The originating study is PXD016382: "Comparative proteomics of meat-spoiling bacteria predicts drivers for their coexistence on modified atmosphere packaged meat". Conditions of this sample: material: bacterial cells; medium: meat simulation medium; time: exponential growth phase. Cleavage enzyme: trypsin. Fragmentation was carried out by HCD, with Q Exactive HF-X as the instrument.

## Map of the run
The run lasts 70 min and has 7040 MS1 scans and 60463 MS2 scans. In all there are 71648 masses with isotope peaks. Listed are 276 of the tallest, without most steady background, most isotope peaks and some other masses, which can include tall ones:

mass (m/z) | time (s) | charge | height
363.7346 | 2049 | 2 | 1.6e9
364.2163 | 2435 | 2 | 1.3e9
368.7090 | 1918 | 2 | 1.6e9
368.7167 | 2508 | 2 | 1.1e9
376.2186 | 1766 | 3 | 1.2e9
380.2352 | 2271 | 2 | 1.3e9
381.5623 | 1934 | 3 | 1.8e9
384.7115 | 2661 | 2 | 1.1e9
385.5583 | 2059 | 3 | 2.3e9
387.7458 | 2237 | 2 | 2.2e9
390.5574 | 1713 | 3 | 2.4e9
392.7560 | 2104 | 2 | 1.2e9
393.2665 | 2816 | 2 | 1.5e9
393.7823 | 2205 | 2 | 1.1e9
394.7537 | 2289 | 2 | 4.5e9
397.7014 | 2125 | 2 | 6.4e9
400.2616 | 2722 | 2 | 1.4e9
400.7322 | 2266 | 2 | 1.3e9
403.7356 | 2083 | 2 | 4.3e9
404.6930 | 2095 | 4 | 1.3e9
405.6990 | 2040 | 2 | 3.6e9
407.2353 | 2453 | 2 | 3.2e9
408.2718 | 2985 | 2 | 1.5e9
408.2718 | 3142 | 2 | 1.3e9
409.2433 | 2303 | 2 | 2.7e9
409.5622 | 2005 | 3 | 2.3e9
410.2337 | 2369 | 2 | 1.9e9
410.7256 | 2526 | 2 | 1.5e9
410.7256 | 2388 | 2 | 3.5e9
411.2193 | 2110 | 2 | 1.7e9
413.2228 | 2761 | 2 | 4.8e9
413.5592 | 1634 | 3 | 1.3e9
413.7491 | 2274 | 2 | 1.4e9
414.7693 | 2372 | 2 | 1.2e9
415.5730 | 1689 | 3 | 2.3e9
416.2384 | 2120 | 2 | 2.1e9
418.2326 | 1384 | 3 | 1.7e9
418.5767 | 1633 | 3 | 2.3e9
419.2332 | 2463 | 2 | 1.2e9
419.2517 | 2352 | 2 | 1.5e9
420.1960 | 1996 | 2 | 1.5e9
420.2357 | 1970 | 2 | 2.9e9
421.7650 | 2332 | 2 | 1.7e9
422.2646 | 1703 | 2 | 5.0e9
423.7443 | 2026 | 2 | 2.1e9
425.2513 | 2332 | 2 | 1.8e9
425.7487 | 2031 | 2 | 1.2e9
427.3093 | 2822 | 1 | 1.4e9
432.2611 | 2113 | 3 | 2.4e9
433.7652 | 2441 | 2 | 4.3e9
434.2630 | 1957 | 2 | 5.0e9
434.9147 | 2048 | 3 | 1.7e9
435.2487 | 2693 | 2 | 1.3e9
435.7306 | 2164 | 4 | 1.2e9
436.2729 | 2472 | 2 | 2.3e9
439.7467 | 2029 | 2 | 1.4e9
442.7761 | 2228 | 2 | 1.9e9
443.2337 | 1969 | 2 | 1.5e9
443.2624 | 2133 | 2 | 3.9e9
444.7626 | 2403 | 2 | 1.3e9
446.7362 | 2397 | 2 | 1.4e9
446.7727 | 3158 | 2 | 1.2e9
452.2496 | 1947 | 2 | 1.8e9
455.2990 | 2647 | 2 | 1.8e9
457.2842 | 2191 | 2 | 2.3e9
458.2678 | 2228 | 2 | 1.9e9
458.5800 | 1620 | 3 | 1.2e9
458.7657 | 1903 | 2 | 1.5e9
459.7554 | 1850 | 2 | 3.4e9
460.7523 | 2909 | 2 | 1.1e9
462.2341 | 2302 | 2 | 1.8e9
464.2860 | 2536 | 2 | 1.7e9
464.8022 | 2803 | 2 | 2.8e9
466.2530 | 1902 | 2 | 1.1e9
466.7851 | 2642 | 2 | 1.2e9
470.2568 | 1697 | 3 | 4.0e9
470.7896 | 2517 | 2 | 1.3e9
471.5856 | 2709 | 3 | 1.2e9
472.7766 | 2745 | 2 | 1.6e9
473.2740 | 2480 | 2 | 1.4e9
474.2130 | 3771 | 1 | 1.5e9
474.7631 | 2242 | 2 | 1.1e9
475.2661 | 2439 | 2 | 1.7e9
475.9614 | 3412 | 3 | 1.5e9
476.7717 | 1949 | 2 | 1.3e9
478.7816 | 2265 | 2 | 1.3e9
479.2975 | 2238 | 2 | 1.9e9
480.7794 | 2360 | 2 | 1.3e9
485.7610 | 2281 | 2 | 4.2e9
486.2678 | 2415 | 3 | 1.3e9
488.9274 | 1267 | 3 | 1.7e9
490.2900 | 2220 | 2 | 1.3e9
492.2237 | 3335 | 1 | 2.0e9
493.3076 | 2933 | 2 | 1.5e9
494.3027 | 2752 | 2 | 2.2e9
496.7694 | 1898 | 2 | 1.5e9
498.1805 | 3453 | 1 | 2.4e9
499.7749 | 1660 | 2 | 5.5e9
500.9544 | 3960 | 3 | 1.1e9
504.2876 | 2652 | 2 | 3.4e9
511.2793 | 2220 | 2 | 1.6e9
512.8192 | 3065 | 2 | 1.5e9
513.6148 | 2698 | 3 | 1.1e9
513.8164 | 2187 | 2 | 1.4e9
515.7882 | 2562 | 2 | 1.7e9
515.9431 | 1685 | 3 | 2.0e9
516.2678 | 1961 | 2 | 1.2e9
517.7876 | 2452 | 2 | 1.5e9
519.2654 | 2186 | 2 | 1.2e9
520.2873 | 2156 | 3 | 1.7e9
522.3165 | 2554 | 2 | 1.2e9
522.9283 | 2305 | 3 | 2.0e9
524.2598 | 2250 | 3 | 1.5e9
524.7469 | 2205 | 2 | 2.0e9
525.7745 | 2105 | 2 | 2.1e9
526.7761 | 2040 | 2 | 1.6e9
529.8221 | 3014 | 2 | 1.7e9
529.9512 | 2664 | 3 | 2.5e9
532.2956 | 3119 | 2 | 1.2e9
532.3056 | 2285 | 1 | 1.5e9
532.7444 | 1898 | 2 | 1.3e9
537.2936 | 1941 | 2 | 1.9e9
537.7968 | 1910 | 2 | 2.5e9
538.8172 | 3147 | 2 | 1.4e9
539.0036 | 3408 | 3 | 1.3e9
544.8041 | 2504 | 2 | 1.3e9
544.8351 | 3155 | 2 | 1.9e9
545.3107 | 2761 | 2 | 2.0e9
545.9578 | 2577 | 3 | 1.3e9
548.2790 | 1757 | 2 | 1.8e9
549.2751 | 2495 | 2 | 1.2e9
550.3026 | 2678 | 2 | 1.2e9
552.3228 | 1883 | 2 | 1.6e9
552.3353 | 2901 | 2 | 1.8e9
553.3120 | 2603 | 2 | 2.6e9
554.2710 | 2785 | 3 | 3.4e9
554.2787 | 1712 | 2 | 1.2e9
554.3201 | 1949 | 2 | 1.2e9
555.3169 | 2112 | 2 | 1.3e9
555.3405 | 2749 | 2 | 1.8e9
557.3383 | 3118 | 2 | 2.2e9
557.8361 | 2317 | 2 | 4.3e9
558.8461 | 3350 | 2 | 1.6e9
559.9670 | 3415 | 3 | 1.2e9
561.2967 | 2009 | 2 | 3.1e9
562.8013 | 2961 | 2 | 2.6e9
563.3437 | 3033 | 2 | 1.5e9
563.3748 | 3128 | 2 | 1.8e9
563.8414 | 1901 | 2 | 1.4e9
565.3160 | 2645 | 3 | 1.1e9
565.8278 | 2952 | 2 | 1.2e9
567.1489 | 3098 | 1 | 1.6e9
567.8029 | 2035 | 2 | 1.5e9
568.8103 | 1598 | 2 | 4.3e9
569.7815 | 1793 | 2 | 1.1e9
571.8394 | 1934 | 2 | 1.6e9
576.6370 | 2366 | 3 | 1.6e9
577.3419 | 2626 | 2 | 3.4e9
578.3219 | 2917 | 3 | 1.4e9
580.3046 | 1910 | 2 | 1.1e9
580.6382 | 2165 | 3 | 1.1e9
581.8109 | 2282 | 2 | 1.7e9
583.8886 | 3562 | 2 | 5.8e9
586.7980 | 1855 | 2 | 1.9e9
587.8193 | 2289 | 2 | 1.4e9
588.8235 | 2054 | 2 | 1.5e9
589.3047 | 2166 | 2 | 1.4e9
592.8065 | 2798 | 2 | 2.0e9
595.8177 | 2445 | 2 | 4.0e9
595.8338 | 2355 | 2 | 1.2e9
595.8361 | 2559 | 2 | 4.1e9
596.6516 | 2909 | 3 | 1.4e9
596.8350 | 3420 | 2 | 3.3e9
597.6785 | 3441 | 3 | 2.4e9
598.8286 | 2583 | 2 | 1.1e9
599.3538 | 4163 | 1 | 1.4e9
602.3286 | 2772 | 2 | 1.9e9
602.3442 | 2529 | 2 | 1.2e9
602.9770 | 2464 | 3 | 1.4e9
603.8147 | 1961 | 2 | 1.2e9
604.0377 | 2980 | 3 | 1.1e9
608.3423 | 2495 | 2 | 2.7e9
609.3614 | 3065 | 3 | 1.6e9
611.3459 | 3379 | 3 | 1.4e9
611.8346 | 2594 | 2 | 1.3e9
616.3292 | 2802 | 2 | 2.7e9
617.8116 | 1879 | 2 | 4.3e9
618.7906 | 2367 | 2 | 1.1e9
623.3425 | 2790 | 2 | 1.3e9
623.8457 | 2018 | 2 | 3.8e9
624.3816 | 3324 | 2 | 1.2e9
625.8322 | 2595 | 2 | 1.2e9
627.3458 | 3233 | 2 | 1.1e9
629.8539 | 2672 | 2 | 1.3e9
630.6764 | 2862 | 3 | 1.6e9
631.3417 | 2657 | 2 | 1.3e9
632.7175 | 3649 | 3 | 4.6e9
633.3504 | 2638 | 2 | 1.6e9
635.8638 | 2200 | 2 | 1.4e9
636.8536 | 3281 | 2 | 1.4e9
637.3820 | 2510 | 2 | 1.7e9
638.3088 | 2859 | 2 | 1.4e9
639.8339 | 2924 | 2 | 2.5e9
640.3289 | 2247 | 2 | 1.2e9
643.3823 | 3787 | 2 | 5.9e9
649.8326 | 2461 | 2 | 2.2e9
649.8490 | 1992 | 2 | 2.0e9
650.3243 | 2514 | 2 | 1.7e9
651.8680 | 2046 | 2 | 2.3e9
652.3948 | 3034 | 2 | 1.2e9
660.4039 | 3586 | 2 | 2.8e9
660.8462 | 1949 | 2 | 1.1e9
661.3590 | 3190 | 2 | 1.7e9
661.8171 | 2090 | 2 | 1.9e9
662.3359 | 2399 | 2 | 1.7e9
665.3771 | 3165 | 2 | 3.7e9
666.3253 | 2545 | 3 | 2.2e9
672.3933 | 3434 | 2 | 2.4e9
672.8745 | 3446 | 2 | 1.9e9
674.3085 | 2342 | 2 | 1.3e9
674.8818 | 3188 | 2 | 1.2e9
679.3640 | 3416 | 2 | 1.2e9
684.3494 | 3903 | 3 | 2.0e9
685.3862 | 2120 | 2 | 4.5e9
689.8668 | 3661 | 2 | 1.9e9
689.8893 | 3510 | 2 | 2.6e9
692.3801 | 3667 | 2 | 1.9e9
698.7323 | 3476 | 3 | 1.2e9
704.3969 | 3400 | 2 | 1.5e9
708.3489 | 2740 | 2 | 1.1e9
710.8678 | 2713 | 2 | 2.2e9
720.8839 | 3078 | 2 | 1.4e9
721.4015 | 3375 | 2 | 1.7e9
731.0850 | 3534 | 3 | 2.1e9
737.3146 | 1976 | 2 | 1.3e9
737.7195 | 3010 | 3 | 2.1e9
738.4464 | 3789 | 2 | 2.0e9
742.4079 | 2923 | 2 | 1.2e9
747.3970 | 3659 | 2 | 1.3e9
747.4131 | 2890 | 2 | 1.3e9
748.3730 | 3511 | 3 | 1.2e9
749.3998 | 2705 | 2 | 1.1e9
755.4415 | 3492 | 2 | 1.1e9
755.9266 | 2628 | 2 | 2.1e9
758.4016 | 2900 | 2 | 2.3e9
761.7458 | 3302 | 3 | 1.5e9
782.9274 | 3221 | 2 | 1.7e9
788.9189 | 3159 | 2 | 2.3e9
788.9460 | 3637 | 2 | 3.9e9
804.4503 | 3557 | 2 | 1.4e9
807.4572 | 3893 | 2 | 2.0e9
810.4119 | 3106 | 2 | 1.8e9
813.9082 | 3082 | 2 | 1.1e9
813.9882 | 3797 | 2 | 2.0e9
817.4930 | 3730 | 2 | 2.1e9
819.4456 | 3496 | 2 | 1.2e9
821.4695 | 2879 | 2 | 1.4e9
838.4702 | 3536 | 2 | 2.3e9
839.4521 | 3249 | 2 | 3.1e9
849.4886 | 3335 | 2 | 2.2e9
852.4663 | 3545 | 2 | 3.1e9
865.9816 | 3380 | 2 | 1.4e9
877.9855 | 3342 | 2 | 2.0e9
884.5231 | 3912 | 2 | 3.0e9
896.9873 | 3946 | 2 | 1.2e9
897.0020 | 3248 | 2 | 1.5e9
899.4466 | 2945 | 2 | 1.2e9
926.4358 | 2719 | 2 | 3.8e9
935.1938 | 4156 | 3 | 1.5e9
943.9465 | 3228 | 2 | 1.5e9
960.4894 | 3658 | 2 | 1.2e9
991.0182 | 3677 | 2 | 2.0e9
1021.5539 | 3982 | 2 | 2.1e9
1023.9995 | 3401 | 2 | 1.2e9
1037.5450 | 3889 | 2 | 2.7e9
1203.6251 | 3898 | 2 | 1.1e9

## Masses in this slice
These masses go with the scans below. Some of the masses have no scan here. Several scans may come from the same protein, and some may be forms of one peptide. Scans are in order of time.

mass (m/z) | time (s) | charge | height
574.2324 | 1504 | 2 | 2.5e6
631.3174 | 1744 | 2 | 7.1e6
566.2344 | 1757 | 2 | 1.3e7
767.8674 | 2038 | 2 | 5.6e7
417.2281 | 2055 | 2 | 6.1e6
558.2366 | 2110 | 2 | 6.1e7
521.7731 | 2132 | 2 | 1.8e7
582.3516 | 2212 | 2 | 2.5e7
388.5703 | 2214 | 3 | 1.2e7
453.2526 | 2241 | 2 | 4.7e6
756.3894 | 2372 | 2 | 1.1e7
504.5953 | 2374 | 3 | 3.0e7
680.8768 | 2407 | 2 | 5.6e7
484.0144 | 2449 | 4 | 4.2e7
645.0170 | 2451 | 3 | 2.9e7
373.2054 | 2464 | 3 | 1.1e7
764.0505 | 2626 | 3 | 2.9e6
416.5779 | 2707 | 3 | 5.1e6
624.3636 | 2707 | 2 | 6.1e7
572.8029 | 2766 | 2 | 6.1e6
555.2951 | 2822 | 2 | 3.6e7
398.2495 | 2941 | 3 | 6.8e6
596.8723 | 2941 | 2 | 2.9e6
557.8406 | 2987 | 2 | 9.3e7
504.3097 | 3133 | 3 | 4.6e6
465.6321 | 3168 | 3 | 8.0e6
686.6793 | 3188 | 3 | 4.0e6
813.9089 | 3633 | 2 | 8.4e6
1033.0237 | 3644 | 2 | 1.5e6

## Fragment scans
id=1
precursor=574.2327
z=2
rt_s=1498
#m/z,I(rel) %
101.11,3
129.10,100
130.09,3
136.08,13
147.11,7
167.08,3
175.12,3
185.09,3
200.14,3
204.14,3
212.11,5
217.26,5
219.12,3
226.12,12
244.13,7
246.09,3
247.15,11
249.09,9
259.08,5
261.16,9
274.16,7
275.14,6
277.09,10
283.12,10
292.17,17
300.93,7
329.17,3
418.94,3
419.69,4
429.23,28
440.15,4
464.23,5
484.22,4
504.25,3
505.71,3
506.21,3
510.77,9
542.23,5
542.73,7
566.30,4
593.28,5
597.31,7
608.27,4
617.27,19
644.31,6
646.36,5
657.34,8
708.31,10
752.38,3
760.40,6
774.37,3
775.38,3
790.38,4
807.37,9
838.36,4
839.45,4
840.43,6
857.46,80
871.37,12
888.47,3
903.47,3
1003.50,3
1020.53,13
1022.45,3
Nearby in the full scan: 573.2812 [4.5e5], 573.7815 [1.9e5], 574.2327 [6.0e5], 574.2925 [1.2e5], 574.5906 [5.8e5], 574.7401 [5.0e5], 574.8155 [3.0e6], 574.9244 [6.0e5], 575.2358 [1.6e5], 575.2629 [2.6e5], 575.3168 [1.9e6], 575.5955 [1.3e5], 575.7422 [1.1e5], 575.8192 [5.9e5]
Hits:
* M[Oxidation]EYDEAM[Oxidation]AR - 0.90
From: Aspartate--tRNA ligase (aspS, A0A1D2K775)
Identified fragments:
- 136.08: immonium Y
- 871.37: y7
- 708.31: y6
- 277.09: b2
- 249.09: a2
- 807.37: y7-CH4SO
- 542.73: precursor-CH4SO(2+) M+1
- 644.31: y6-CH4SO
- 542.23: precursor-CH4SO(2+)
- 464.23: y4
- 593.28: y5
- 259.08: b2-H2O
- 440.15: b3
- 175.12: y1

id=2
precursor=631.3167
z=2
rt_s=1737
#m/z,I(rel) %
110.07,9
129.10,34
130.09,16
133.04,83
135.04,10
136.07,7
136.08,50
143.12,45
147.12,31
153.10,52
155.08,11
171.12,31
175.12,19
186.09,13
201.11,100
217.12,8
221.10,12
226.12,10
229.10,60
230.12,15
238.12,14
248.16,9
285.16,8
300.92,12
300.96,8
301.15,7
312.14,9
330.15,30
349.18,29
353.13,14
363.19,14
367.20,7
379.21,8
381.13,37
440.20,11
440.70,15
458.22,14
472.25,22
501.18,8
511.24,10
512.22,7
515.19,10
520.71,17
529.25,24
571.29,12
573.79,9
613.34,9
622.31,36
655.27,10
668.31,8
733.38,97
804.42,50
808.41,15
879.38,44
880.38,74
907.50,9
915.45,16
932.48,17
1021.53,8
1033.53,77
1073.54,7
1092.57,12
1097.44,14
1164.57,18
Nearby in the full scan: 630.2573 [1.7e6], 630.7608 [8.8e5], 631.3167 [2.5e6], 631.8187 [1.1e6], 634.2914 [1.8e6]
Hits:
* PMTQAPSTVSDK - 0.99
From: Aspartate--tRNA ligase (aspS, A0A1D2K775)
Identified fragments:
- 201.11: a2
- 733.38: y7
- 1033.53: y10
- 229.10: b2
- 804.42: y8
- 622.31: precursor-H2O(2+)
- 129.10: y1-H2O
- 147.12: y1
- 330.15: b3
- 349.18: y3
- 529.25: b5
- 472.25: PSTVS internal
- 1164.57: y11
- 932.48: y9
- 130.09: y1-NH3
- 915.45: y9-NH3
- 230.12: TQ internal
- 458.22: b4
- 440.20: b4-H2O
- 511.24: b5-H2O
- 573.79: y11-H2O(2+)
- 312.14: b3-H2O
- 301.15: TQA internal
- 512.22: b5-NH3
- 367.20: y7(2+)

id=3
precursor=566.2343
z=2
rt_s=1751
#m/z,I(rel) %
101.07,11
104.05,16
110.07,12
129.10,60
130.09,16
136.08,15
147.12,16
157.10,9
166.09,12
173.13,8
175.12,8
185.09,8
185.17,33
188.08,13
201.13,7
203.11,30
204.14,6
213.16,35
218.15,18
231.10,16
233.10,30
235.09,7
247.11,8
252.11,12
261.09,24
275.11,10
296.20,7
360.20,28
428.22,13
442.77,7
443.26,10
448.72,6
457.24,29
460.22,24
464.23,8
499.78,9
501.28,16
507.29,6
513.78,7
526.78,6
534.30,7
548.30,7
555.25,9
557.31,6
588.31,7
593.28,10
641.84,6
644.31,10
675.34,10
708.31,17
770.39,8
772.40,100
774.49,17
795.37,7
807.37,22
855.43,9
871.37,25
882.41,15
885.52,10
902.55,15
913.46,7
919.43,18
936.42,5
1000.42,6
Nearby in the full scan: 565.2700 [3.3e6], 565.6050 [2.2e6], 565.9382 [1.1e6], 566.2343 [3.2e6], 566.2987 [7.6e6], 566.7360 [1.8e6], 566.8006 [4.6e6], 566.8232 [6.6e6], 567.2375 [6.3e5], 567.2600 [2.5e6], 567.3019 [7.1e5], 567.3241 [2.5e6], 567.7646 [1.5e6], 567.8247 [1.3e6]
Relative to scan 1, the neutral mass is about 16.00 Da lighter. The peaks in common include that scan's y4, y5, y6 and y7. Moved by the same mass: that scan's b2 to 261.09.
Hits:
* MEYDEAM[Oxidation]AR - 0.99
From: Aspartate--tRNA ligase (aspS, A0A1D2K775)
Identified fragments:
- 233.10: a2
- 871.37: y7
- 261.09: b2
- 807.37: y7-CH4SO
- 708.31: y6
- 104.05: immonium M
- 136.08: immonium Y
- 644.31: y6-CH4SO
- 593.28: y5
- 464.23: y4
- 1000.42: y8
- 936.42: y8-CH4SO
Looks chimeric with: IVM[Oxidation]PSSPADAK [z=2] - y1 147.12, b2 213.16, y2 218.15, b3 360.20, y5 501.28, y6 588.31, y7 675.34, y8 772.40, y9 919.43

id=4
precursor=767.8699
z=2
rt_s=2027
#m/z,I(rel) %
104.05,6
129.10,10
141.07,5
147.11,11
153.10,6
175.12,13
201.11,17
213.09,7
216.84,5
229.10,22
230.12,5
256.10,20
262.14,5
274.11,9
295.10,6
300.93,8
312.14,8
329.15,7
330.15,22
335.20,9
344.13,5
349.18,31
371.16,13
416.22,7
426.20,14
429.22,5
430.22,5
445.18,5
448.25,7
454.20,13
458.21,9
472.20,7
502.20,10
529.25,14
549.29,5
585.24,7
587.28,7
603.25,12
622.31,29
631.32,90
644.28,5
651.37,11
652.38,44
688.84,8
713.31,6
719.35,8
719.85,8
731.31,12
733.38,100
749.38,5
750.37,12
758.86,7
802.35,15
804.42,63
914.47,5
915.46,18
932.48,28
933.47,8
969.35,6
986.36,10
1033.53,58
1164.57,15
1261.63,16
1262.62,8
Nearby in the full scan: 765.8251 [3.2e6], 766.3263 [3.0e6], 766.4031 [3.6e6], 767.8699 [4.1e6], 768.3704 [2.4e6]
Relative to scan 2, this peptide measures about 273.11 Da heavier. The peaks in common include that scan's y1, y3, y7, y8, y9, y10 and y11. Shifted by that mass: that scan's b2 to 502.20 (b5 here), b3 to 603.25 (b6 here), b4 to 731.31 (b7 here), b5 to 802.35 (b8 here).
Hits:
* ASDPMTQAPSTVSDK - 0.99
From: Aspartate--tRNA ligase (aspS, A0A1D2K775)
Identified fragments:
- 733.38: y7
- 631.32: y12(2+)
- 804.42: y8
- 1033.53: y10
- 349.18: y3
- 622.31: y12-H2O(2+)
- 932.48: y9
- 330.15: PMT internal
- 229.10: PM internal
- 256.10: b3-H2O
- 915.46: y9-NH3
- 201.11: PM-CO internal
- 1261.63: y12
- 802.35: b8
- 1164.57: y11
- 529.25: PMTQA internal
- 371.16: b4
- 731.31: b7
- 603.25: b6
- 147.11: y1
- 129.10: y1-H2O
- 502.20: b5
- 274.11: b3
- 458.21: PMTQ internal
- 312.14: PMT-H2O internal
- 688.84: y13(2+)
- 758.86: precursor-H2O(2+)
- 585.24: b6-H2O
- 448.25: y4
- 213.09: DP internal
- 587.28: PSTVSD internal
- 104.05: immonium M
- 713.31: b7-H2O
- 230.12: TQ internal
- 262.14: y2
- 914.47: y9-H2O
- 549.29: y5
- 141.07: b2-H2O
- 445.18: DPMT internal
- 344.13: DPM internal

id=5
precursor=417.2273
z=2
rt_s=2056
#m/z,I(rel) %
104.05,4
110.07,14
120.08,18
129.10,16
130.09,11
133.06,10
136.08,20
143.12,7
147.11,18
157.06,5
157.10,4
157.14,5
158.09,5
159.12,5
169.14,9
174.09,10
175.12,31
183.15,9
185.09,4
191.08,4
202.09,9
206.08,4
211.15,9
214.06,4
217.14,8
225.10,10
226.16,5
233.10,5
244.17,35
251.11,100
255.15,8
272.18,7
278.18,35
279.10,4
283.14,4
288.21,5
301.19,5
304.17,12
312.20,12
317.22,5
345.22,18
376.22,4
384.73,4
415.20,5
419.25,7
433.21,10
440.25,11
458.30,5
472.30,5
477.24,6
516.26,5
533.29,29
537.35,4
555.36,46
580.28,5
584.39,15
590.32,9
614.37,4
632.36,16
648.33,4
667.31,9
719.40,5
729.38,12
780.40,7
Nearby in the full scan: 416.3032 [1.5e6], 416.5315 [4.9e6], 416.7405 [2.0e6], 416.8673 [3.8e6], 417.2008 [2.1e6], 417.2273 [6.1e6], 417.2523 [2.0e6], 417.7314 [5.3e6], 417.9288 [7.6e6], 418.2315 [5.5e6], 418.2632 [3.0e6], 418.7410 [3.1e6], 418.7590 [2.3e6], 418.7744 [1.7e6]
Hits:
* NSVNFPR - 0.90
* DYPITPK - 0.05
The fragments do not clearly separate these candidates.
From: D-3-phosphoglycerate dehydrogenase (BTBSAS_20202, A0A2X0RND6)
Identified fragments under the best match:
- 175.12: y1
- 533.29: y4
- 120.08: immonium F
- 632.36: y5
- 174.09: a2
- 202.09: b2
- 255.15: y2-NH3
- 419.25: y3
- 272.18: y2
- 719.40: y6
- 415.20: b4
- 516.26: y4-NH3
- 158.09: y1-NH3
- 283.14: b3-H2O

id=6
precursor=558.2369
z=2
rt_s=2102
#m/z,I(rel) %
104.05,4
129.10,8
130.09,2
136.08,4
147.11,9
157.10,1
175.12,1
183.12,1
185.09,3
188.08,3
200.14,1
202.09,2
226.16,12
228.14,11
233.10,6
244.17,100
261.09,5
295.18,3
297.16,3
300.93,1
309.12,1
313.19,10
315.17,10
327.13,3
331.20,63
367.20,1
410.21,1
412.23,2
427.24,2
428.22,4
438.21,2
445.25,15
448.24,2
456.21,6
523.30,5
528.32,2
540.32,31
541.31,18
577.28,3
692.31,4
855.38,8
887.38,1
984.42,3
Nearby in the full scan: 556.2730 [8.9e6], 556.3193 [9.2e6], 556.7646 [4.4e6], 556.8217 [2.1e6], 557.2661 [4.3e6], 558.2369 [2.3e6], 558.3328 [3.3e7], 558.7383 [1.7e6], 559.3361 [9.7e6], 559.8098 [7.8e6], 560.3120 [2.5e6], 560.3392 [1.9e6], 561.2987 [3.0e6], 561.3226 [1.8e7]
Compared with scan 3, this peptide measures about 15.99 Da lighter. Shared peaks include that scan's b2. Moved by the same mass: scan 3's y4 to 448.24, y5 to 577.28, y6 to 692.31, y7 to 855.38, y8 to 984.42.
Hits:
* MEYDEAMAR - 0.90
From: Aspartate--tRNA ligase (aspS, A0A1D2K775)
Identified fragments:
- 855.38: y7
- 233.10: a2
- 261.09: b2
- 104.05: immonium M
- 136.08: immonium Y
- 692.31: y6
- 577.28: y5
- 984.42: y8
- 448.24: y4
- 175.12: y1

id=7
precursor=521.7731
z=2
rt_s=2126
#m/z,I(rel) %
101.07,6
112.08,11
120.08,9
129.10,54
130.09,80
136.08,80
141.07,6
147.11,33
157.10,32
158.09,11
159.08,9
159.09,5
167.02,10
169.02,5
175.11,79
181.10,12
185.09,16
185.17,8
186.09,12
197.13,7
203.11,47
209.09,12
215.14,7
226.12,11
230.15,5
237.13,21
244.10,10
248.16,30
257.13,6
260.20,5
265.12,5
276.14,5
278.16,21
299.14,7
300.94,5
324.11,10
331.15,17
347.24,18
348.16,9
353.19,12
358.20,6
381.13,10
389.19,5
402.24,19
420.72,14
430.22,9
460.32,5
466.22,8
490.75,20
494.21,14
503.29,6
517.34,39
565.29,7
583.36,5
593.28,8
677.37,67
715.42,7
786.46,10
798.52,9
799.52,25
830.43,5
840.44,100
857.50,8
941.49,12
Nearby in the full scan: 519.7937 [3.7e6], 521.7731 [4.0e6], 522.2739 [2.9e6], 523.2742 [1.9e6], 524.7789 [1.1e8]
Hits:
* TTYC[Carbamidomethyl]GLVTK - 0.99
From: Aspartate--tRNA ligase (aspS, A0A1D2K775)
Identified fragments:
- 840.44: y7
- 136.08: immonium Y
- 130.09: y1-NH3
- 175.11: a2
- 677.37: y6
- 129.10: y1-H2O
- 203.11: b2
- 517.34: y5
- 147.11: y1
- 248.16: y2
- 237.13: TY-CO internal
- 347.24: y3
- 331.15: C[Carbamidomethyl]GL internal
- 185.09: b2-H2O
- 494.21: YC[Carbamidomethyl]GL internal
- 420.72: y7(2+)
- 941.49: y8
- 381.13: YC[Carbamidomethyl]G internal
- 324.11: YC[Carbamidomethyl] internal
- 430.22: C[Carbamidomethyl]GLV internal
- 348.16: b3-H2O
- 230.15: y2-H2O
- 460.32: y4
- 265.12: TY internal
Looks chimeric with: NAAAGLNIGGGK [z=2] - b2 186.09, b3 257.13, y8 715.42, y9 786.46, y10 857.50

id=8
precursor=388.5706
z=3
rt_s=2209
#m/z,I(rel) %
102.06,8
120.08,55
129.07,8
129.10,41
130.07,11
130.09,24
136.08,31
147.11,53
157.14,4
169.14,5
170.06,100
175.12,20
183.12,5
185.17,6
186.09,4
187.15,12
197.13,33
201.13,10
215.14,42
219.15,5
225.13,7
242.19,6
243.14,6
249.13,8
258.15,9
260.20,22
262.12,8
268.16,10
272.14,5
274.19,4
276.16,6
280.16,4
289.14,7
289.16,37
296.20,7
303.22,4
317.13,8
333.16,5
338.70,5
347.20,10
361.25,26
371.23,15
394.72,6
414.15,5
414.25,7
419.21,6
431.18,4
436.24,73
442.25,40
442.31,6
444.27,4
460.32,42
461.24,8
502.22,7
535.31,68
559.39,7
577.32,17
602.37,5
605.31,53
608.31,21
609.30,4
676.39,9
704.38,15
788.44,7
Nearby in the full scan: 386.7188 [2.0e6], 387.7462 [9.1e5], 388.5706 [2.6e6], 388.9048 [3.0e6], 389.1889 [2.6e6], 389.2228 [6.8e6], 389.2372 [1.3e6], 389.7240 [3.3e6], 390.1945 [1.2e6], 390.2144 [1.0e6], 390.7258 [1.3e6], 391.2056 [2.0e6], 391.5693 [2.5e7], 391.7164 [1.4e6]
Hits:
* VRGEYVVTIK - 0.99
From: Aspartate--tRNA ligase (aspS, A0A1D2K775)
Identified fragments:
- 120.08: b2-NH3(2+)
- 605.31: b5
- 147.11: y1
- 460.32: y4
- 129.10: y1-H2O
- 442.25: b4
- 136.08: immonium Y
- 361.25: y3
- 130.09: y1-NH3
- 260.20: y2
- 577.32: a5
- 704.38: b6
- 676.39: a6
- 102.06: immonium E
- 414.25: a4
- 559.39: y5
- 442.31: y4-H2O
- 242.19: y2-H2O

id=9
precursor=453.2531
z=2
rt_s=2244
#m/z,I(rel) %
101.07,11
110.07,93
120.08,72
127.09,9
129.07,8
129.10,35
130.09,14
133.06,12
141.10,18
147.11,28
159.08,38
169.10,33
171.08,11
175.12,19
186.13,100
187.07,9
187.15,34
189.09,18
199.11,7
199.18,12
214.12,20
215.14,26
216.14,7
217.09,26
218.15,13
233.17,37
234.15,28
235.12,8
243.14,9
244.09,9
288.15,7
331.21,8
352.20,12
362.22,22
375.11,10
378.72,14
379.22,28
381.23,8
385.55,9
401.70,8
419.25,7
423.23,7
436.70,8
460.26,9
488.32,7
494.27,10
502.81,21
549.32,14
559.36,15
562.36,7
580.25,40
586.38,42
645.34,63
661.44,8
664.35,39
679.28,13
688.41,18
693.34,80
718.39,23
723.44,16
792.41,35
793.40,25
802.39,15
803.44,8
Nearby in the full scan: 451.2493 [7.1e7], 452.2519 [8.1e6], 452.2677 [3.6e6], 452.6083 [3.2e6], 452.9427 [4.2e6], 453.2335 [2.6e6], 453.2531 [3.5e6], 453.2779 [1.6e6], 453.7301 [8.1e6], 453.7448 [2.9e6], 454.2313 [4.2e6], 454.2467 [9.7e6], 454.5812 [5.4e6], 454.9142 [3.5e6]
Hits:
* LFGQEGVR - 0.98
From: D-3-phosphoglycerate dehydrogenase (BTBSAS_20202, A0A2X0RND6)
Identified fragments:
- 120.08: immonium F
- 645.34: y6
- 233.17: a2
- 792.41: y7
- 175.12: y1
- 101.07: immonium Q
- 460.26: y4
- 331.21: y3

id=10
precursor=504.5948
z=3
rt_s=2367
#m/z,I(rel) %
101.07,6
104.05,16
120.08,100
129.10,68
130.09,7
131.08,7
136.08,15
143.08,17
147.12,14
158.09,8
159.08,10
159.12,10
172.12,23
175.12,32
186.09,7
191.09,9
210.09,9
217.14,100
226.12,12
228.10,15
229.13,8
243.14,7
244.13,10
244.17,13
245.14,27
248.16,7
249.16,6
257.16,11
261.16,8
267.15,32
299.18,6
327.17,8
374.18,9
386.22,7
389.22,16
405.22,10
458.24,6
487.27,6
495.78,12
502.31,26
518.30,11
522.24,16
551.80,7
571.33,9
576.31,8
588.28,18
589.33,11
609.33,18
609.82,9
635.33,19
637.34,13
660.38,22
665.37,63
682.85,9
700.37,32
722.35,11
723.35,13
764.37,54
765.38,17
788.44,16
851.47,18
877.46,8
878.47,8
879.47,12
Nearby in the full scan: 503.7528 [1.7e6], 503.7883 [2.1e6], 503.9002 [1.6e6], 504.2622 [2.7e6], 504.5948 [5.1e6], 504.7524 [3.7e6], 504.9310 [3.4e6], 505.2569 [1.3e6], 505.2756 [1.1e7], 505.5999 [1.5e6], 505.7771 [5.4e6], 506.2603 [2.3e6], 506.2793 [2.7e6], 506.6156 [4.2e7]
Hits:
* FFDADKQAALTER - 0.99
From: Aspartate--tRNA ligase (aspS, A0A1D2K775)
Identified fragments:
- 120.08: immonium F
- 175.12: y1
- 267.15: a2
- 660.38: y6
- 788.44: y7
- 518.30: y4
- 405.22: y3
- 571.33: y5-H2O
- 682.85: y12(2+)
- 158.09: y1-NH3
- 551.80: y10(2+)
- 101.07: immonium Q
Looks chimeric with: MIELAM[Oxidation]ER [z=2] - b2 245.14, b3 374.18, b4 487.27, y4 522.24, y5 635.33, y7 877.46

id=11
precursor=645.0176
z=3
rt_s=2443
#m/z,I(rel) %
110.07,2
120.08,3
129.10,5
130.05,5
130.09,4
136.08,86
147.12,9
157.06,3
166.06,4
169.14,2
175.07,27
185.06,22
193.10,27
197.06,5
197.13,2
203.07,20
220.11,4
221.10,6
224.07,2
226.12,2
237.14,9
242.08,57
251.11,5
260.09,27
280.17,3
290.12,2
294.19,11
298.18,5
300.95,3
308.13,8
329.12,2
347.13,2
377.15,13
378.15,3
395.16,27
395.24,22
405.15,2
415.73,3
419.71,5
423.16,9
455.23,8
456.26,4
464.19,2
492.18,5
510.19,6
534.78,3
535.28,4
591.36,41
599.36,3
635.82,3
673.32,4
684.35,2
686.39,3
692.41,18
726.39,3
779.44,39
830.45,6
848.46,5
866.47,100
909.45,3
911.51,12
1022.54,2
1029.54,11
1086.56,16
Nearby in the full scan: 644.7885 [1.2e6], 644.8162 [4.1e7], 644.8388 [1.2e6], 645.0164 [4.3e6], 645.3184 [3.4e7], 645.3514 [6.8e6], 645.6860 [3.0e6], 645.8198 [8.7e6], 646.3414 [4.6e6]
Hits:
* VHPGHFYALPQSPQLNK - 0.90
* ALAFLKDSGYSSTPVTFK isolated at M+1 - 0.05
The fragments do not clearly separate these candidates.
From: Aspartate--tRNA ligase (aspS, A0A1D2K775)
Identified fragments under the best match:
- 136.08: immonium Y
- 911.51: y8
- 237.14: b2
- 147.12: y1
- 455.23: b8(2+)
- 129.10: y1-H2O
- 419.71: b7(2+)
- 456.26: y8(2+)
- 130.09: y1-NH3
- 599.36: y5
- 686.39: y6
- 909.45: b8
- 120.08: immonium F
- 1022.54: b9
- 110.07: immonium H
Looks chimeric with: DSGYSSTPVTFK [z=2] - b2 203.07, b3 260.09, y2 294.19, y3 395.24, b4 423.16, b5 510.19, y5 591.36, y6 692.41, y7 779.44, y8 866.47, y9 1029.54, y10 1086.56

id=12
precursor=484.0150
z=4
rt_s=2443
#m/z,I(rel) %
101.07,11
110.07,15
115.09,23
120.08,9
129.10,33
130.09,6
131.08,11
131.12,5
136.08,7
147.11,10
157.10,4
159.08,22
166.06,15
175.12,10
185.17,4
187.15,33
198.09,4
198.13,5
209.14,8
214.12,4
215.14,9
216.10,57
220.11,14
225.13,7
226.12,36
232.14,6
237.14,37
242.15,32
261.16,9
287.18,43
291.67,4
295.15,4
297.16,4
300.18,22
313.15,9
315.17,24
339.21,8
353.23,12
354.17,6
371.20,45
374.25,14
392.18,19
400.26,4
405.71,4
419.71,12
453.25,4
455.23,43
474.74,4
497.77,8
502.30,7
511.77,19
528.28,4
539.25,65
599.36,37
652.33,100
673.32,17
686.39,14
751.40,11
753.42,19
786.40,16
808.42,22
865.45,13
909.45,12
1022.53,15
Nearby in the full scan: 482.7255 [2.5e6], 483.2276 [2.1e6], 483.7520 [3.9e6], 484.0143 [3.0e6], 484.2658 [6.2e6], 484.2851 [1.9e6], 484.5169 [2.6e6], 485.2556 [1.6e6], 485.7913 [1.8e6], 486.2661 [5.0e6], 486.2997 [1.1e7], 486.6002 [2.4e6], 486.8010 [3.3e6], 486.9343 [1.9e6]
Same neutral mass as scan 11, in a different charge state and at about the same time. The peaks in common include that scan's b2, b7(2+), b8, b8(2+), b9, y1, y5 and y6.
Hits:
* VHPGHFYALPQSPQLNK - 0.99
From: Aspartate--tRNA ligase (aspS, A0A1D2K775)
Identified fragments:
- 455.23: b8(2+)
- 599.36: y5
- 237.14: b2
- 129.10: y1-H2O
- 300.18: y5(2+)
- 511.77: b9(2+)
- 673.32: PGHFYA internal
- 1022.53: b9
- 110.07: immonium H
- 686.39: y6
- 374.25: y3
- 419.71: b7(2+)
- 909.45: b8
- 131.08: y2(2+)
- 101.07: immonium Q
- 147.11: y1
- 261.16: y2
- 120.08: immonium F
- 313.15: PQS internal
- 209.14: a2
- 339.21: LPQ internal
- 136.08: immonium Y
- 502.30: y4
- 130.09: y1-NH3
- 295.15: PQS-H2O internal
- 528.28: b5
- 291.67: y5-NH3(2+)
- 453.25: PQLN internal

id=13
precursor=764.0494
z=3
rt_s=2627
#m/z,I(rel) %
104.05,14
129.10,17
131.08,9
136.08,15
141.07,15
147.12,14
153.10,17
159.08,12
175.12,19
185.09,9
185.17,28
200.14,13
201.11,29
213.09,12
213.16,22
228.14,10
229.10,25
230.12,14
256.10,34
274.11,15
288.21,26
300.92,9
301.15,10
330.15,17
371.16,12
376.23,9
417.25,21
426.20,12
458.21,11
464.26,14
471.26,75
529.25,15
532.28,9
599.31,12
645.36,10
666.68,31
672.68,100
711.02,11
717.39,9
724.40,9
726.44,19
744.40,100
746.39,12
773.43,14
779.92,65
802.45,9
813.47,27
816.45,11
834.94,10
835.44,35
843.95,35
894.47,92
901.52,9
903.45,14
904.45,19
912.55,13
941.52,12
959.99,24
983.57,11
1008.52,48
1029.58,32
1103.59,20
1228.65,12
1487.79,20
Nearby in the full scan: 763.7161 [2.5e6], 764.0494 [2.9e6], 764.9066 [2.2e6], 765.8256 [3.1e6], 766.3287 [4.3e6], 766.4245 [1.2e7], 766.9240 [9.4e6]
Hits:
* ASDPMTQAPSTVSDKQLDELR isolated at M+1 - 0.99
From: Aspartate--tRNA ligase (aspS, A0A1D2K775)
Identified fragments:
- 744.40: y13(2+)
- 672.68: y18(3+)
- 894.47: y16(2+)
- 779.92: y14(2+)
- 1008.52: y18(2+)
- 835.44: y15-NH3(2+)
- 843.95: y15(2+)
- 256.10: b3-H2O
- 201.11: PM-CO internal
- 288.21: y2
- 229.10: PM internal
- 959.99: y17(2+)
- 417.25: y3
- 1103.59: y9
- 1487.79: y13
- 175.12: y1
- 330.15: PMT internal
- 529.25: PMTQA internal
- 274.11: b3
- 141.07: b2-H2O
- 230.12: TQ internal
- 104.05: immonium M
- 213.09: DP internal
- 371.16: b4
- 159.08: b2
- 458.21: PMTQ internal
- 711.02: y19(3+)
- 301.15: TQA internal
- 834.94: y15-H2O(2+)
- 645.36: y5
- 185.09: PS internal
- 131.08: a2
- 901.52: y7
- 532.28: y4

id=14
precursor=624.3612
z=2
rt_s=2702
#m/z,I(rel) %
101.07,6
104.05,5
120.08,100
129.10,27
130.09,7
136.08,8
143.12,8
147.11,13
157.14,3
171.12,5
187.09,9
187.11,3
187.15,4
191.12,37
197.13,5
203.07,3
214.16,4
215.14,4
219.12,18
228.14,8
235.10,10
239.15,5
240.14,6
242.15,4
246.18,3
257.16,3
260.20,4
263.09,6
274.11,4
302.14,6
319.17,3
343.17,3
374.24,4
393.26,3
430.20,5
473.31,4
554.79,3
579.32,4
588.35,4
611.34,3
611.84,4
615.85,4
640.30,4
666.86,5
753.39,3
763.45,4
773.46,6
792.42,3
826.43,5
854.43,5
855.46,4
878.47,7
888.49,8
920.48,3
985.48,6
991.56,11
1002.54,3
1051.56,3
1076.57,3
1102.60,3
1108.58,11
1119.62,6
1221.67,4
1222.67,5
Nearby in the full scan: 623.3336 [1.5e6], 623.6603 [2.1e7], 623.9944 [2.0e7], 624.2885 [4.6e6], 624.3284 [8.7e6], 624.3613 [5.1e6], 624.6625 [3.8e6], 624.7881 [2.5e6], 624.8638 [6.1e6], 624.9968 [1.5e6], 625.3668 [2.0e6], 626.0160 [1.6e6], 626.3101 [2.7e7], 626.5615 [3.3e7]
Hits:
* KQIDALGEFVK - 0.99
From: Aspartate--tRNA ligase (aspS, A0A1D2K775)
Identified fragments:
- 120.08: immonium F
- 129.10: y1-H2O
- 147.11: y1
- 991.56: y9
- 130.09: y1-NH3
- 878.47: y8
- 240.14: b2-NH3
- 101.07: immonium Q
- 1119.62: y10
- 239.15: b2-H2O
- 579.32: y5
- 242.15: ALG internal
- 763.45: y7
- 615.85: precursor-NH3(2+)
- 246.18: y2
- 257.16: b2
- 393.26: y3
- 1102.60: y10-NH3
- 1002.54: b9

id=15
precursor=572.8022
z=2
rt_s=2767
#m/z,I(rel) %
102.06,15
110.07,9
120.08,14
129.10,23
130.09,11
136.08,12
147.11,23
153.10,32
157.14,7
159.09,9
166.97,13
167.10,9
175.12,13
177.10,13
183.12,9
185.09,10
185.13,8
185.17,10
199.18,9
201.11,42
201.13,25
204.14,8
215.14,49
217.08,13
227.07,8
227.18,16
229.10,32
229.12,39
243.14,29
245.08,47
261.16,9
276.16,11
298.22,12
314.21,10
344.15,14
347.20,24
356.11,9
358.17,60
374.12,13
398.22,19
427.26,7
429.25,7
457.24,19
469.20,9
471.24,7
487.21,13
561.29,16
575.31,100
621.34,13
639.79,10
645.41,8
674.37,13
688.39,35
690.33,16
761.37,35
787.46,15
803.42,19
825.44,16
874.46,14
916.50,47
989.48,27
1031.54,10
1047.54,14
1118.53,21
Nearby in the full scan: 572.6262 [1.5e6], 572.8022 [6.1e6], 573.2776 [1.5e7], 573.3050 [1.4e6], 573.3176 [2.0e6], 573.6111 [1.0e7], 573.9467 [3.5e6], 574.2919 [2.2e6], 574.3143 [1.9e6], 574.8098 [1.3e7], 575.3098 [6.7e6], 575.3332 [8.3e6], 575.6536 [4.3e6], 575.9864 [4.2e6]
Hits:
* PMIEGANWVK - 0.99
From: D-3-phosphoglycerate dehydrogenase (BTBSAS_20202, A0A2X0RND6)
Identified fragments:
- 916.50: y8
- 201.11: a2
- 229.10: b2
- 147.11: y1
- 129.10: y1-H2O
- 803.42: y7
- 102.06: immonium E
- 1047.54: y9
- 674.37: y6
- 130.09: y1-NH3
- 159.09: immonium W

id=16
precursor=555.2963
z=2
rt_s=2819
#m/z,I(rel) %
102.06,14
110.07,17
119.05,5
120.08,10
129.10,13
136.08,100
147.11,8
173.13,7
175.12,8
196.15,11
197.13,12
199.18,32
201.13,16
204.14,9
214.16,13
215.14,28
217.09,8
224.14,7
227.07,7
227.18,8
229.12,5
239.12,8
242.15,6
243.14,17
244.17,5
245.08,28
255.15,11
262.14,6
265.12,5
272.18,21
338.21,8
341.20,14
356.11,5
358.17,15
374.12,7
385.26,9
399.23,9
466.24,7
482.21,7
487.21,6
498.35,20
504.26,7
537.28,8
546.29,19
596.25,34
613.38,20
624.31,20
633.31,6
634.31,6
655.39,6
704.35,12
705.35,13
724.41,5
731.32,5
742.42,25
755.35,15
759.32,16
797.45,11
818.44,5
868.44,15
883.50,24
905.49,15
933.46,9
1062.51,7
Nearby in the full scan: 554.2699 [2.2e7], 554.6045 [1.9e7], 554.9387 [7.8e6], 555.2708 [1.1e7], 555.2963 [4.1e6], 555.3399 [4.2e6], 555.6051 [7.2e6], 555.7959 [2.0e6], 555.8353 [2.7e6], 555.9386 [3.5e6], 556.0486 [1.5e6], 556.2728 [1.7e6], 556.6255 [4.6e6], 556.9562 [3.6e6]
Hits:
* QLLMSAGFDK - 0.99
From: Aspartate--tRNA ligase (aspS, A0A1D2K775)
Identified fragments:
- 624.31: y6
- 546.29: precursor-H2O(2+)
- 868.44: y8
- 755.35: y7
- 214.16: a2
- 129.10: y1-H2O
- 120.08: immonium F
- 147.11: y1
- 338.21: b3-NH3
- 537.28: y5
- 224.14: b2-H2O
- 466.24: y4
- 262.14: y2
- 242.15: b2
Looks chimeric with: IEDELEDLAEYHGK [z=3] - y2 204.14, b2 243.14, y3 341.20, b3 358.17, y4 504.26, y5 633.31, y6 704.35

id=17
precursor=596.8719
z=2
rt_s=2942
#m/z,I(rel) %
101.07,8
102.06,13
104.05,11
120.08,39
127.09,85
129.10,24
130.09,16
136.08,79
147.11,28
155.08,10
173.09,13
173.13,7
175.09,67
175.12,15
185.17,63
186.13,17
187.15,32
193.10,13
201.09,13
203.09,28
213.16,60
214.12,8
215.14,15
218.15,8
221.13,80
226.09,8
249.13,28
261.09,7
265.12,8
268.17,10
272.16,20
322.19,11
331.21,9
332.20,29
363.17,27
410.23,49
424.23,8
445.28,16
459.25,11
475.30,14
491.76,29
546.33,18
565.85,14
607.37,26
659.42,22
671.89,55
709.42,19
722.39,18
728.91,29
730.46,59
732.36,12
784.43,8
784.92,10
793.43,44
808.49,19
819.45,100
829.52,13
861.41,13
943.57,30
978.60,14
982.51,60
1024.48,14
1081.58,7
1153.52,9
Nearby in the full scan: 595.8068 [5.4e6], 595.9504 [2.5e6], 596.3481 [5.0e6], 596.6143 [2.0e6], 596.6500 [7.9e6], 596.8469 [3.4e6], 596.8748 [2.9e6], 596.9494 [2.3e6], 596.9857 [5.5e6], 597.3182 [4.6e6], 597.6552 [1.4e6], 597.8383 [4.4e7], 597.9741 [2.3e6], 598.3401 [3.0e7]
Hits:
* TLGIVGLGHIGR - 0.90
From: D-3-phosphoglycerate dehydrogenase (BTBSAS_20202, A0A2X0RND6)
Identified fragments:
- 187.15: a2
- 272.16: b3
- 709.42: y7
- 808.49: y8
- 175.12: y1
- 215.14: b2
- 978.60: y10

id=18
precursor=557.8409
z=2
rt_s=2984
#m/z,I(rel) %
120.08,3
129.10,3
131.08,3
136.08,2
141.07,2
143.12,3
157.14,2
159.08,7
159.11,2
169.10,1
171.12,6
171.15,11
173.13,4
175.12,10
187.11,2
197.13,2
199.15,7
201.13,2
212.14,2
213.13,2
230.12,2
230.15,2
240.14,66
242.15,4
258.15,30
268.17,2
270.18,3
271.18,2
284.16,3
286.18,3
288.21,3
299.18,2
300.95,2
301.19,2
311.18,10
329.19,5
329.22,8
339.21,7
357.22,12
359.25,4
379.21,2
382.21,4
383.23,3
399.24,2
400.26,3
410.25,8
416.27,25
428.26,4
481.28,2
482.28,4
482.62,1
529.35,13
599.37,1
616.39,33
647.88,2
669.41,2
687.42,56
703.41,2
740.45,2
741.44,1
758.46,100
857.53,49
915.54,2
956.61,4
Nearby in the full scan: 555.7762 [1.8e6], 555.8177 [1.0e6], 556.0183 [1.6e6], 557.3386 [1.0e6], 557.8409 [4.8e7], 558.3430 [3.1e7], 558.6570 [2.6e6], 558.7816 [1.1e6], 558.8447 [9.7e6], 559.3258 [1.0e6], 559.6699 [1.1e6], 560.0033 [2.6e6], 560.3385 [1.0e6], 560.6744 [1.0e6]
Hits:
* ASVVAASLGALR - 0.99
From: Aspartate--tRNA ligase (aspS, A0A1D2K775)
Identified fragments:
- 758.46: y8
- 240.14: b3-H2O
- 687.42: y7
- 857.53: y9
- 616.39: y6
- 258.15: b3
- 416.27: y4
- 529.35: y5
- 357.22: b4
- 171.15: VV-CO internal
- 175.12: y1
- 329.22: a4
- 410.25: b5-H2O
- 159.08: b2
- 199.15: VV internal
- 339.21: b4-H2O
- 171.12: VA internal
- 329.19: VAAS internal
- 173.13: SL-CO internal
- 359.25: y3
- 956.61: y10
- 428.26: b5
- 242.15: VAA internal
- 270.18: VVA internal
- 286.18: SVV internal
- 288.21: y2
- 143.12: VA-CO internal
- 131.08: a2
- 400.26: a5
- 268.17: SVV-H2O internal
- 159.11: SV-CO internal
- 201.13: SL internal
- 187.11: SV internal
- 271.18: y2-NH3
- 740.45: y8-H2O
- 399.24: y4-NH3
- 141.07: b2-H2O
- 230.15: a3
- 481.28: b6-H2O
- 669.41: y7-H2O
- 230.12: AAS internal
- 741.44: y8-NH3
- 169.10: SV-H2O internal

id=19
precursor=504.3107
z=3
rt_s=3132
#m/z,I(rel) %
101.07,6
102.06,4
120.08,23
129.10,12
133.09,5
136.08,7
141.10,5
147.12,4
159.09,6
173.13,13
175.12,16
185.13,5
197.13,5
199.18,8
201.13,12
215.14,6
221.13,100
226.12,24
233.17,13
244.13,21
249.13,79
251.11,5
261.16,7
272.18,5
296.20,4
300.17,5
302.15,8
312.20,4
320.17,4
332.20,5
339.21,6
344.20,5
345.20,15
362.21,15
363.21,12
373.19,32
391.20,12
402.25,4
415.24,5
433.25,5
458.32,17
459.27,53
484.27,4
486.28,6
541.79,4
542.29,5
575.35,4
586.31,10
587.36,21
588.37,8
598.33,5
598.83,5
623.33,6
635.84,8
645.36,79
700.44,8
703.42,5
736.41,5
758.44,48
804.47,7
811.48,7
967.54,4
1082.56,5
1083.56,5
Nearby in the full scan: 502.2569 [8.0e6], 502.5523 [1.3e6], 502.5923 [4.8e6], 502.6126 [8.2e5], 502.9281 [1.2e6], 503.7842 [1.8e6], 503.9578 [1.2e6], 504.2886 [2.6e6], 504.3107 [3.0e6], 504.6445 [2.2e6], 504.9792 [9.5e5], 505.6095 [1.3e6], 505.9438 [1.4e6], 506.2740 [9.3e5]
Hits:
* LKQALEQIEGIIR - 0.90
From: D-3-phosphoglycerate dehydrogenase (BTBSAS_20202, A0A2X0RND6)
Identified fragments:
- 587.36: y5
- 175.12: y1
- 700.44: y6
- 811.48: b7

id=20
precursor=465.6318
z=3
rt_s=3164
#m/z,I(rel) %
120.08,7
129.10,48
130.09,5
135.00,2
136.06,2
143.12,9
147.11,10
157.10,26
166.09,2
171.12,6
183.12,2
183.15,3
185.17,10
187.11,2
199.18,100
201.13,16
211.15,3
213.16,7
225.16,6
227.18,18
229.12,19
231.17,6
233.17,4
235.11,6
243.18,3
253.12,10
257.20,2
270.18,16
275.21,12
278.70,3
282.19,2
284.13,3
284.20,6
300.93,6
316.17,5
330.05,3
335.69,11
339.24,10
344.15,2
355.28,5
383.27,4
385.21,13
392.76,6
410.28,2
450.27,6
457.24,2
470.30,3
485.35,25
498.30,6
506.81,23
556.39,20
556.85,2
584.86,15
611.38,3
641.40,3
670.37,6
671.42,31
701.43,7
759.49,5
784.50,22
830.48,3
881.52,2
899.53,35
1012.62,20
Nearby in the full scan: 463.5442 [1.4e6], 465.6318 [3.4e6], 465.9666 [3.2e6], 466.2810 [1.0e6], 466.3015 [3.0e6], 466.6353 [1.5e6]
Hits:
* LIGVLDIDAPIKK - 0.99
From: Free methionine-(R)-sulfoxide reductase (msrC, A0A1D2K8K0)
Identified fragments:
- 199.18: a2
- 129.10: y1-H2O
- 899.53: y8
- 671.42: y6
- 157.10: GV internal
- 485.35: y4
- 506.81: y9(2+)
- 784.50: y7
- 556.39: y5
- 1012.62: y9
- 229.12: LD internal
- 227.18: b2
- 201.13: LD-CO internal
- 270.18: y5-NH3(2+)
- 584.86: y11(2+)
- 385.21: GVLD internal
- 275.21: y2
- 185.17: VL-CO internal
- 339.24: PIK internal
- 147.11: y1
- 143.12: IG-CO internal
- 213.16: VL internal
- 392.76: y7(2+)
- 498.30: y9-NH3(2+)
- 284.20: b3
- 171.12: IG internal
- 450.27: y8(2+)
- 130.09: y1-NH3
- 355.28: a4
- 383.27: b4
- 243.18: y4(2+)
- 641.40: y12(2+)
- 278.70: y5(2+)
- 211.15: PI internal
- 611.38: b6
- 183.15: PI-CO internal
- 284.13: DAP internal
- 257.20: y2-H2O
- 344.15: DID internal
- 881.52: y8-H2O
- 457.24: LDID internal
- 282.19: API internal
- 410.28: APIK internal

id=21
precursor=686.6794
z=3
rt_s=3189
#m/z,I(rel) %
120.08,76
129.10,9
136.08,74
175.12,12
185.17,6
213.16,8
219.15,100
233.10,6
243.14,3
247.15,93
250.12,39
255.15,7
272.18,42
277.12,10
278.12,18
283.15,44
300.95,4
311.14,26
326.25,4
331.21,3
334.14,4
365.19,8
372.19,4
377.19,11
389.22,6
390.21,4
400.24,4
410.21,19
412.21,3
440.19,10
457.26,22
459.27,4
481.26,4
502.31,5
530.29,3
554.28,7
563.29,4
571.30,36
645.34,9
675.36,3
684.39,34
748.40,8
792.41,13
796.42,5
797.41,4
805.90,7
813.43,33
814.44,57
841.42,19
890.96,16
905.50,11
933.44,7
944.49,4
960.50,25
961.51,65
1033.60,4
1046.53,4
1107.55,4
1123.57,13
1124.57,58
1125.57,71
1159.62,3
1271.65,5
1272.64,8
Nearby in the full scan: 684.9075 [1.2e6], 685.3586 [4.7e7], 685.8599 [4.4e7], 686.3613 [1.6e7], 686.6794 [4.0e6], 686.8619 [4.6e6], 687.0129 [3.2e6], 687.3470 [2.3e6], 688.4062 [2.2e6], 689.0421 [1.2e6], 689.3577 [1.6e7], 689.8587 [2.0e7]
Compared with scan 9, the neutral mass is about 1152.52 Da heavier. Shared peaks include that scan's y1, y3, y6 and y7.
Hits:
* NYVADFADEKLFGQEGVR - 0.99
From: D-3-phosphoglycerate dehydrogenase (BTBSAS_20202, A0A2X0RND6)
Identified fragments:
- 120.08: immonium F
- 136.08: immonium Y
- 250.12: a2
- 841.42: y15(2+)
- 278.12: b2
- 890.96: y16(2+)
- 792.41: y7
- 175.12: y1
- 377.19: b3
- 905.50: y8
- 645.34: y6
- 748.40: y13(2+)
- 805.90: y14(2+)
- 1033.60: y9
- 334.14: ADF internal
- 331.21: y3
Looks chimeric with: VFYFELNGQPR [z=2] - b2 247.15, y2 272.18, y3 400.24, b3 410.21, y4 457.26, y5 571.30, y6 684.39, y7 813.43, y8 960.50, y9 1123.57

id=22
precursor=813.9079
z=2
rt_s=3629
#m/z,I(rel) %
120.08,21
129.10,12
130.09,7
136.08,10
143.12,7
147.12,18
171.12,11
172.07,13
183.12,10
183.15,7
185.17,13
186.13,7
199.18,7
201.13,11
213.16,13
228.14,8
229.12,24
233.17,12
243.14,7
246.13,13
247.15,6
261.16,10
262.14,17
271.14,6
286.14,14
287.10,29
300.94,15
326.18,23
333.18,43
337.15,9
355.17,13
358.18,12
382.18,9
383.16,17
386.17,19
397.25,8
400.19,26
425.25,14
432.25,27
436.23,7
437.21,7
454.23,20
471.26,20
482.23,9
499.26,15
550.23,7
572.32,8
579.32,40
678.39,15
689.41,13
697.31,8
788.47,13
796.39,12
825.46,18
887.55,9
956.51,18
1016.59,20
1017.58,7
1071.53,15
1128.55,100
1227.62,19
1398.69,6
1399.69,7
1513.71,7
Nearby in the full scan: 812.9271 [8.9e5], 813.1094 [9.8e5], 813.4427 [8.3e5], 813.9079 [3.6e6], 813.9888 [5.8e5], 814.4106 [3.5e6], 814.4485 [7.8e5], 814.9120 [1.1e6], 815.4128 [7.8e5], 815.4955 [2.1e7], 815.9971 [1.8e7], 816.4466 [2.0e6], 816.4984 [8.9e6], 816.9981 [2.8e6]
Hits:
* LN[Deamidated]GNVGDMFVFVADK - 0.98
From: Aspartate--tRNA ligase (aspS, A0A1D2K775)
Identified fragments:
- 1128.55: y10
- 333.18: y3
- 579.32: y5
- 287.10: N[Deamidated]GN internal
- 432.25: y4
- 400.19: b4
- 229.12: b2
- 120.08: immonium F
- 471.26: a5
- 1227.62: y11
- 386.17: N[Deamidated]GNV internal
- 825.46: y7
- 147.12: y1
- 956.51: y8
- 383.16: b4-NH3
- 262.14: y2
- 499.26: b5
- 678.39: y6
- 1071.53: y9
- 286.14: b3
- 172.07: GN internal
- 129.10: y1-H2O
- 201.13: a2
- 171.12: VA internal
- 482.23: b5-NH3
- 382.18: b4-H2O
- 1399.69: y13 M+1
- 130.09: y1-NH3
- 1513.71: y14
- 143.12: VA-CO internal
- 247.15: FV internal
- 1398.69: y13
- 271.14: GNV internal

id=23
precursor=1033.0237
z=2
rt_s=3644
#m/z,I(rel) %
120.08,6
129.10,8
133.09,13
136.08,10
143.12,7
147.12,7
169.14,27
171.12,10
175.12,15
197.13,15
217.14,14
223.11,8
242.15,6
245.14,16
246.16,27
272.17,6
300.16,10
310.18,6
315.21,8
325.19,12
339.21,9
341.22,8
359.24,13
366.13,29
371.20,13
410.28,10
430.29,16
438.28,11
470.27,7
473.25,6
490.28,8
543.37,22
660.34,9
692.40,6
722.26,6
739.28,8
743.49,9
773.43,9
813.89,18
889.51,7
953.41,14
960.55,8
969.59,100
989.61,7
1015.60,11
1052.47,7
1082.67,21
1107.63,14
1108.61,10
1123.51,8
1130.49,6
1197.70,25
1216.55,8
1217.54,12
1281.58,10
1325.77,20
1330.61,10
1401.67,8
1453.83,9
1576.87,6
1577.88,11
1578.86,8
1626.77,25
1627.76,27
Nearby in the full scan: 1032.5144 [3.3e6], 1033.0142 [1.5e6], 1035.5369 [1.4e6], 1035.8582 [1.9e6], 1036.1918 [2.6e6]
Hits:
* SYDMNQQDLPESLLAIAR isolated at M+1 - 0.99
From: D-3-phosphoglycerate dehydrogenase (BTBSAS_20202, A0A2X0RND6)
Identified fragments:
- 969.59: y9
- 366.13: b3
- 246.16: y2
- 1197.70: y11
- 543.37: y5
- 1082.67: y10
- 1325.77: y12
- 430.29: y4
- 175.12: y1
- 359.24: y3
- 136.08: immonium Y
- 743.49: y7
- 1453.83: y13
- 739.28: b6
- 223.11: a2
- 722.26: b6-NH3

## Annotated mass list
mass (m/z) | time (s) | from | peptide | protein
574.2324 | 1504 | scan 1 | M[Oxidation]EYDEAM[Oxidation]AR | aspS
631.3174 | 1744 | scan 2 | PMTQAPSTVSDK | aspS
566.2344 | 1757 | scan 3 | MEYDEAM[Oxidation]AR | aspS
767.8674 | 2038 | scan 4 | ASDPMTQAPSTVSDK | aspS
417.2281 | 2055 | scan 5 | NSVNFPR | D-3-phosphoglycerate dehydrogenase (A0A2X0RND6)
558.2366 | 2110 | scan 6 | MEYDEAMAR | aspS
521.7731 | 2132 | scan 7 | TTYC[Carbamidomethyl]GLVTK | aspS
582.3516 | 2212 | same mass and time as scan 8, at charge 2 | VRGEYVVTIK | aspS
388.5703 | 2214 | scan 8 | VRGEYVVTIK | aspS
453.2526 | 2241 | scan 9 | LFGQEGVR | D-3-phosphoglycerate dehydrogenase (A0A2X0RND6)
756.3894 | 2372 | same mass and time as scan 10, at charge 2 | FFDADKQAALTER | aspS
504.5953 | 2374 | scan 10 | FFDADKQAALTER | aspS
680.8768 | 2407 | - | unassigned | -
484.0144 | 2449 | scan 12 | VHPGHFYALPQSPQLNK | aspS
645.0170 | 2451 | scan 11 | VHPGHFYALPQSPQLNK | aspS
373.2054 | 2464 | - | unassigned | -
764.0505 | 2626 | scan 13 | ASDPMTQAPSTVSDKQLDELR isolated at M+1 | aspS
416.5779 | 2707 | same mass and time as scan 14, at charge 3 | KQIDALGEFVK | aspS
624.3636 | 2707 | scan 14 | KQIDALGEFVK | aspS
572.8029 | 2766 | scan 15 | PMIEGANWVK | D-3-phosphoglycerate dehydrogenase (A0A2X0RND6)
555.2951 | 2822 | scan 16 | QLLMSAGFDK | aspS
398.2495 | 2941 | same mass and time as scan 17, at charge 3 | TLGIVGLGHIGR | D-3-phosphoglycerate dehydrogenase (A0A2X0RND6)
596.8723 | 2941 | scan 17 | TLGIVGLGHIGR | D-3-phosphoglycerate dehydrogenase (A0A2X0RND6)
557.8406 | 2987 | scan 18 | ASVVAASLGALR | aspS
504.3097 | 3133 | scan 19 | LKQALEQIEGIIR | D-3-phosphoglycerate dehydrogenase (A0A2X0RND6)
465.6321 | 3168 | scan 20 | LIGVLDIDAPIKK | msrC
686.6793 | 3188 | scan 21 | NYVADFADEKLFGQEGVR | D-3-phosphoglycerate dehydrogenase (A0A2X0RND6)
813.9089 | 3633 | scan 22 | LN[Deamidated]GNVGDMFVFVADK | aspS
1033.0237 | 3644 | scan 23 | SYDMNQQDLPESLLAIAR isolated at M+1 | D-3-phosphoglycerate dehydrogenase (A0A2X0RND6)

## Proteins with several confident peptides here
- Scans 1, 2, 3, 4, 6, 7, 8, 10, 11, 12, 13, 14, 16, 18 and 22: 12 peptides of Aspartate--tRNA ligase (aspS, A0A1D2K775). These scans cover residues 5-13, 66-75, 187-213, 276-284, 338-348, 372-411 and 562-582 of its 590 residues.
- Scans 5, 9, 15, 17, 19, 21 and 23: 7 peptides of D-3-phosphoglycerate dehydrogenase (BTBSAS_20202, A0A2X0RND6). These scans cover residues 41-58, 103-112, 139-150, 251-268, 303-309 and 375-387 of its 395 residues.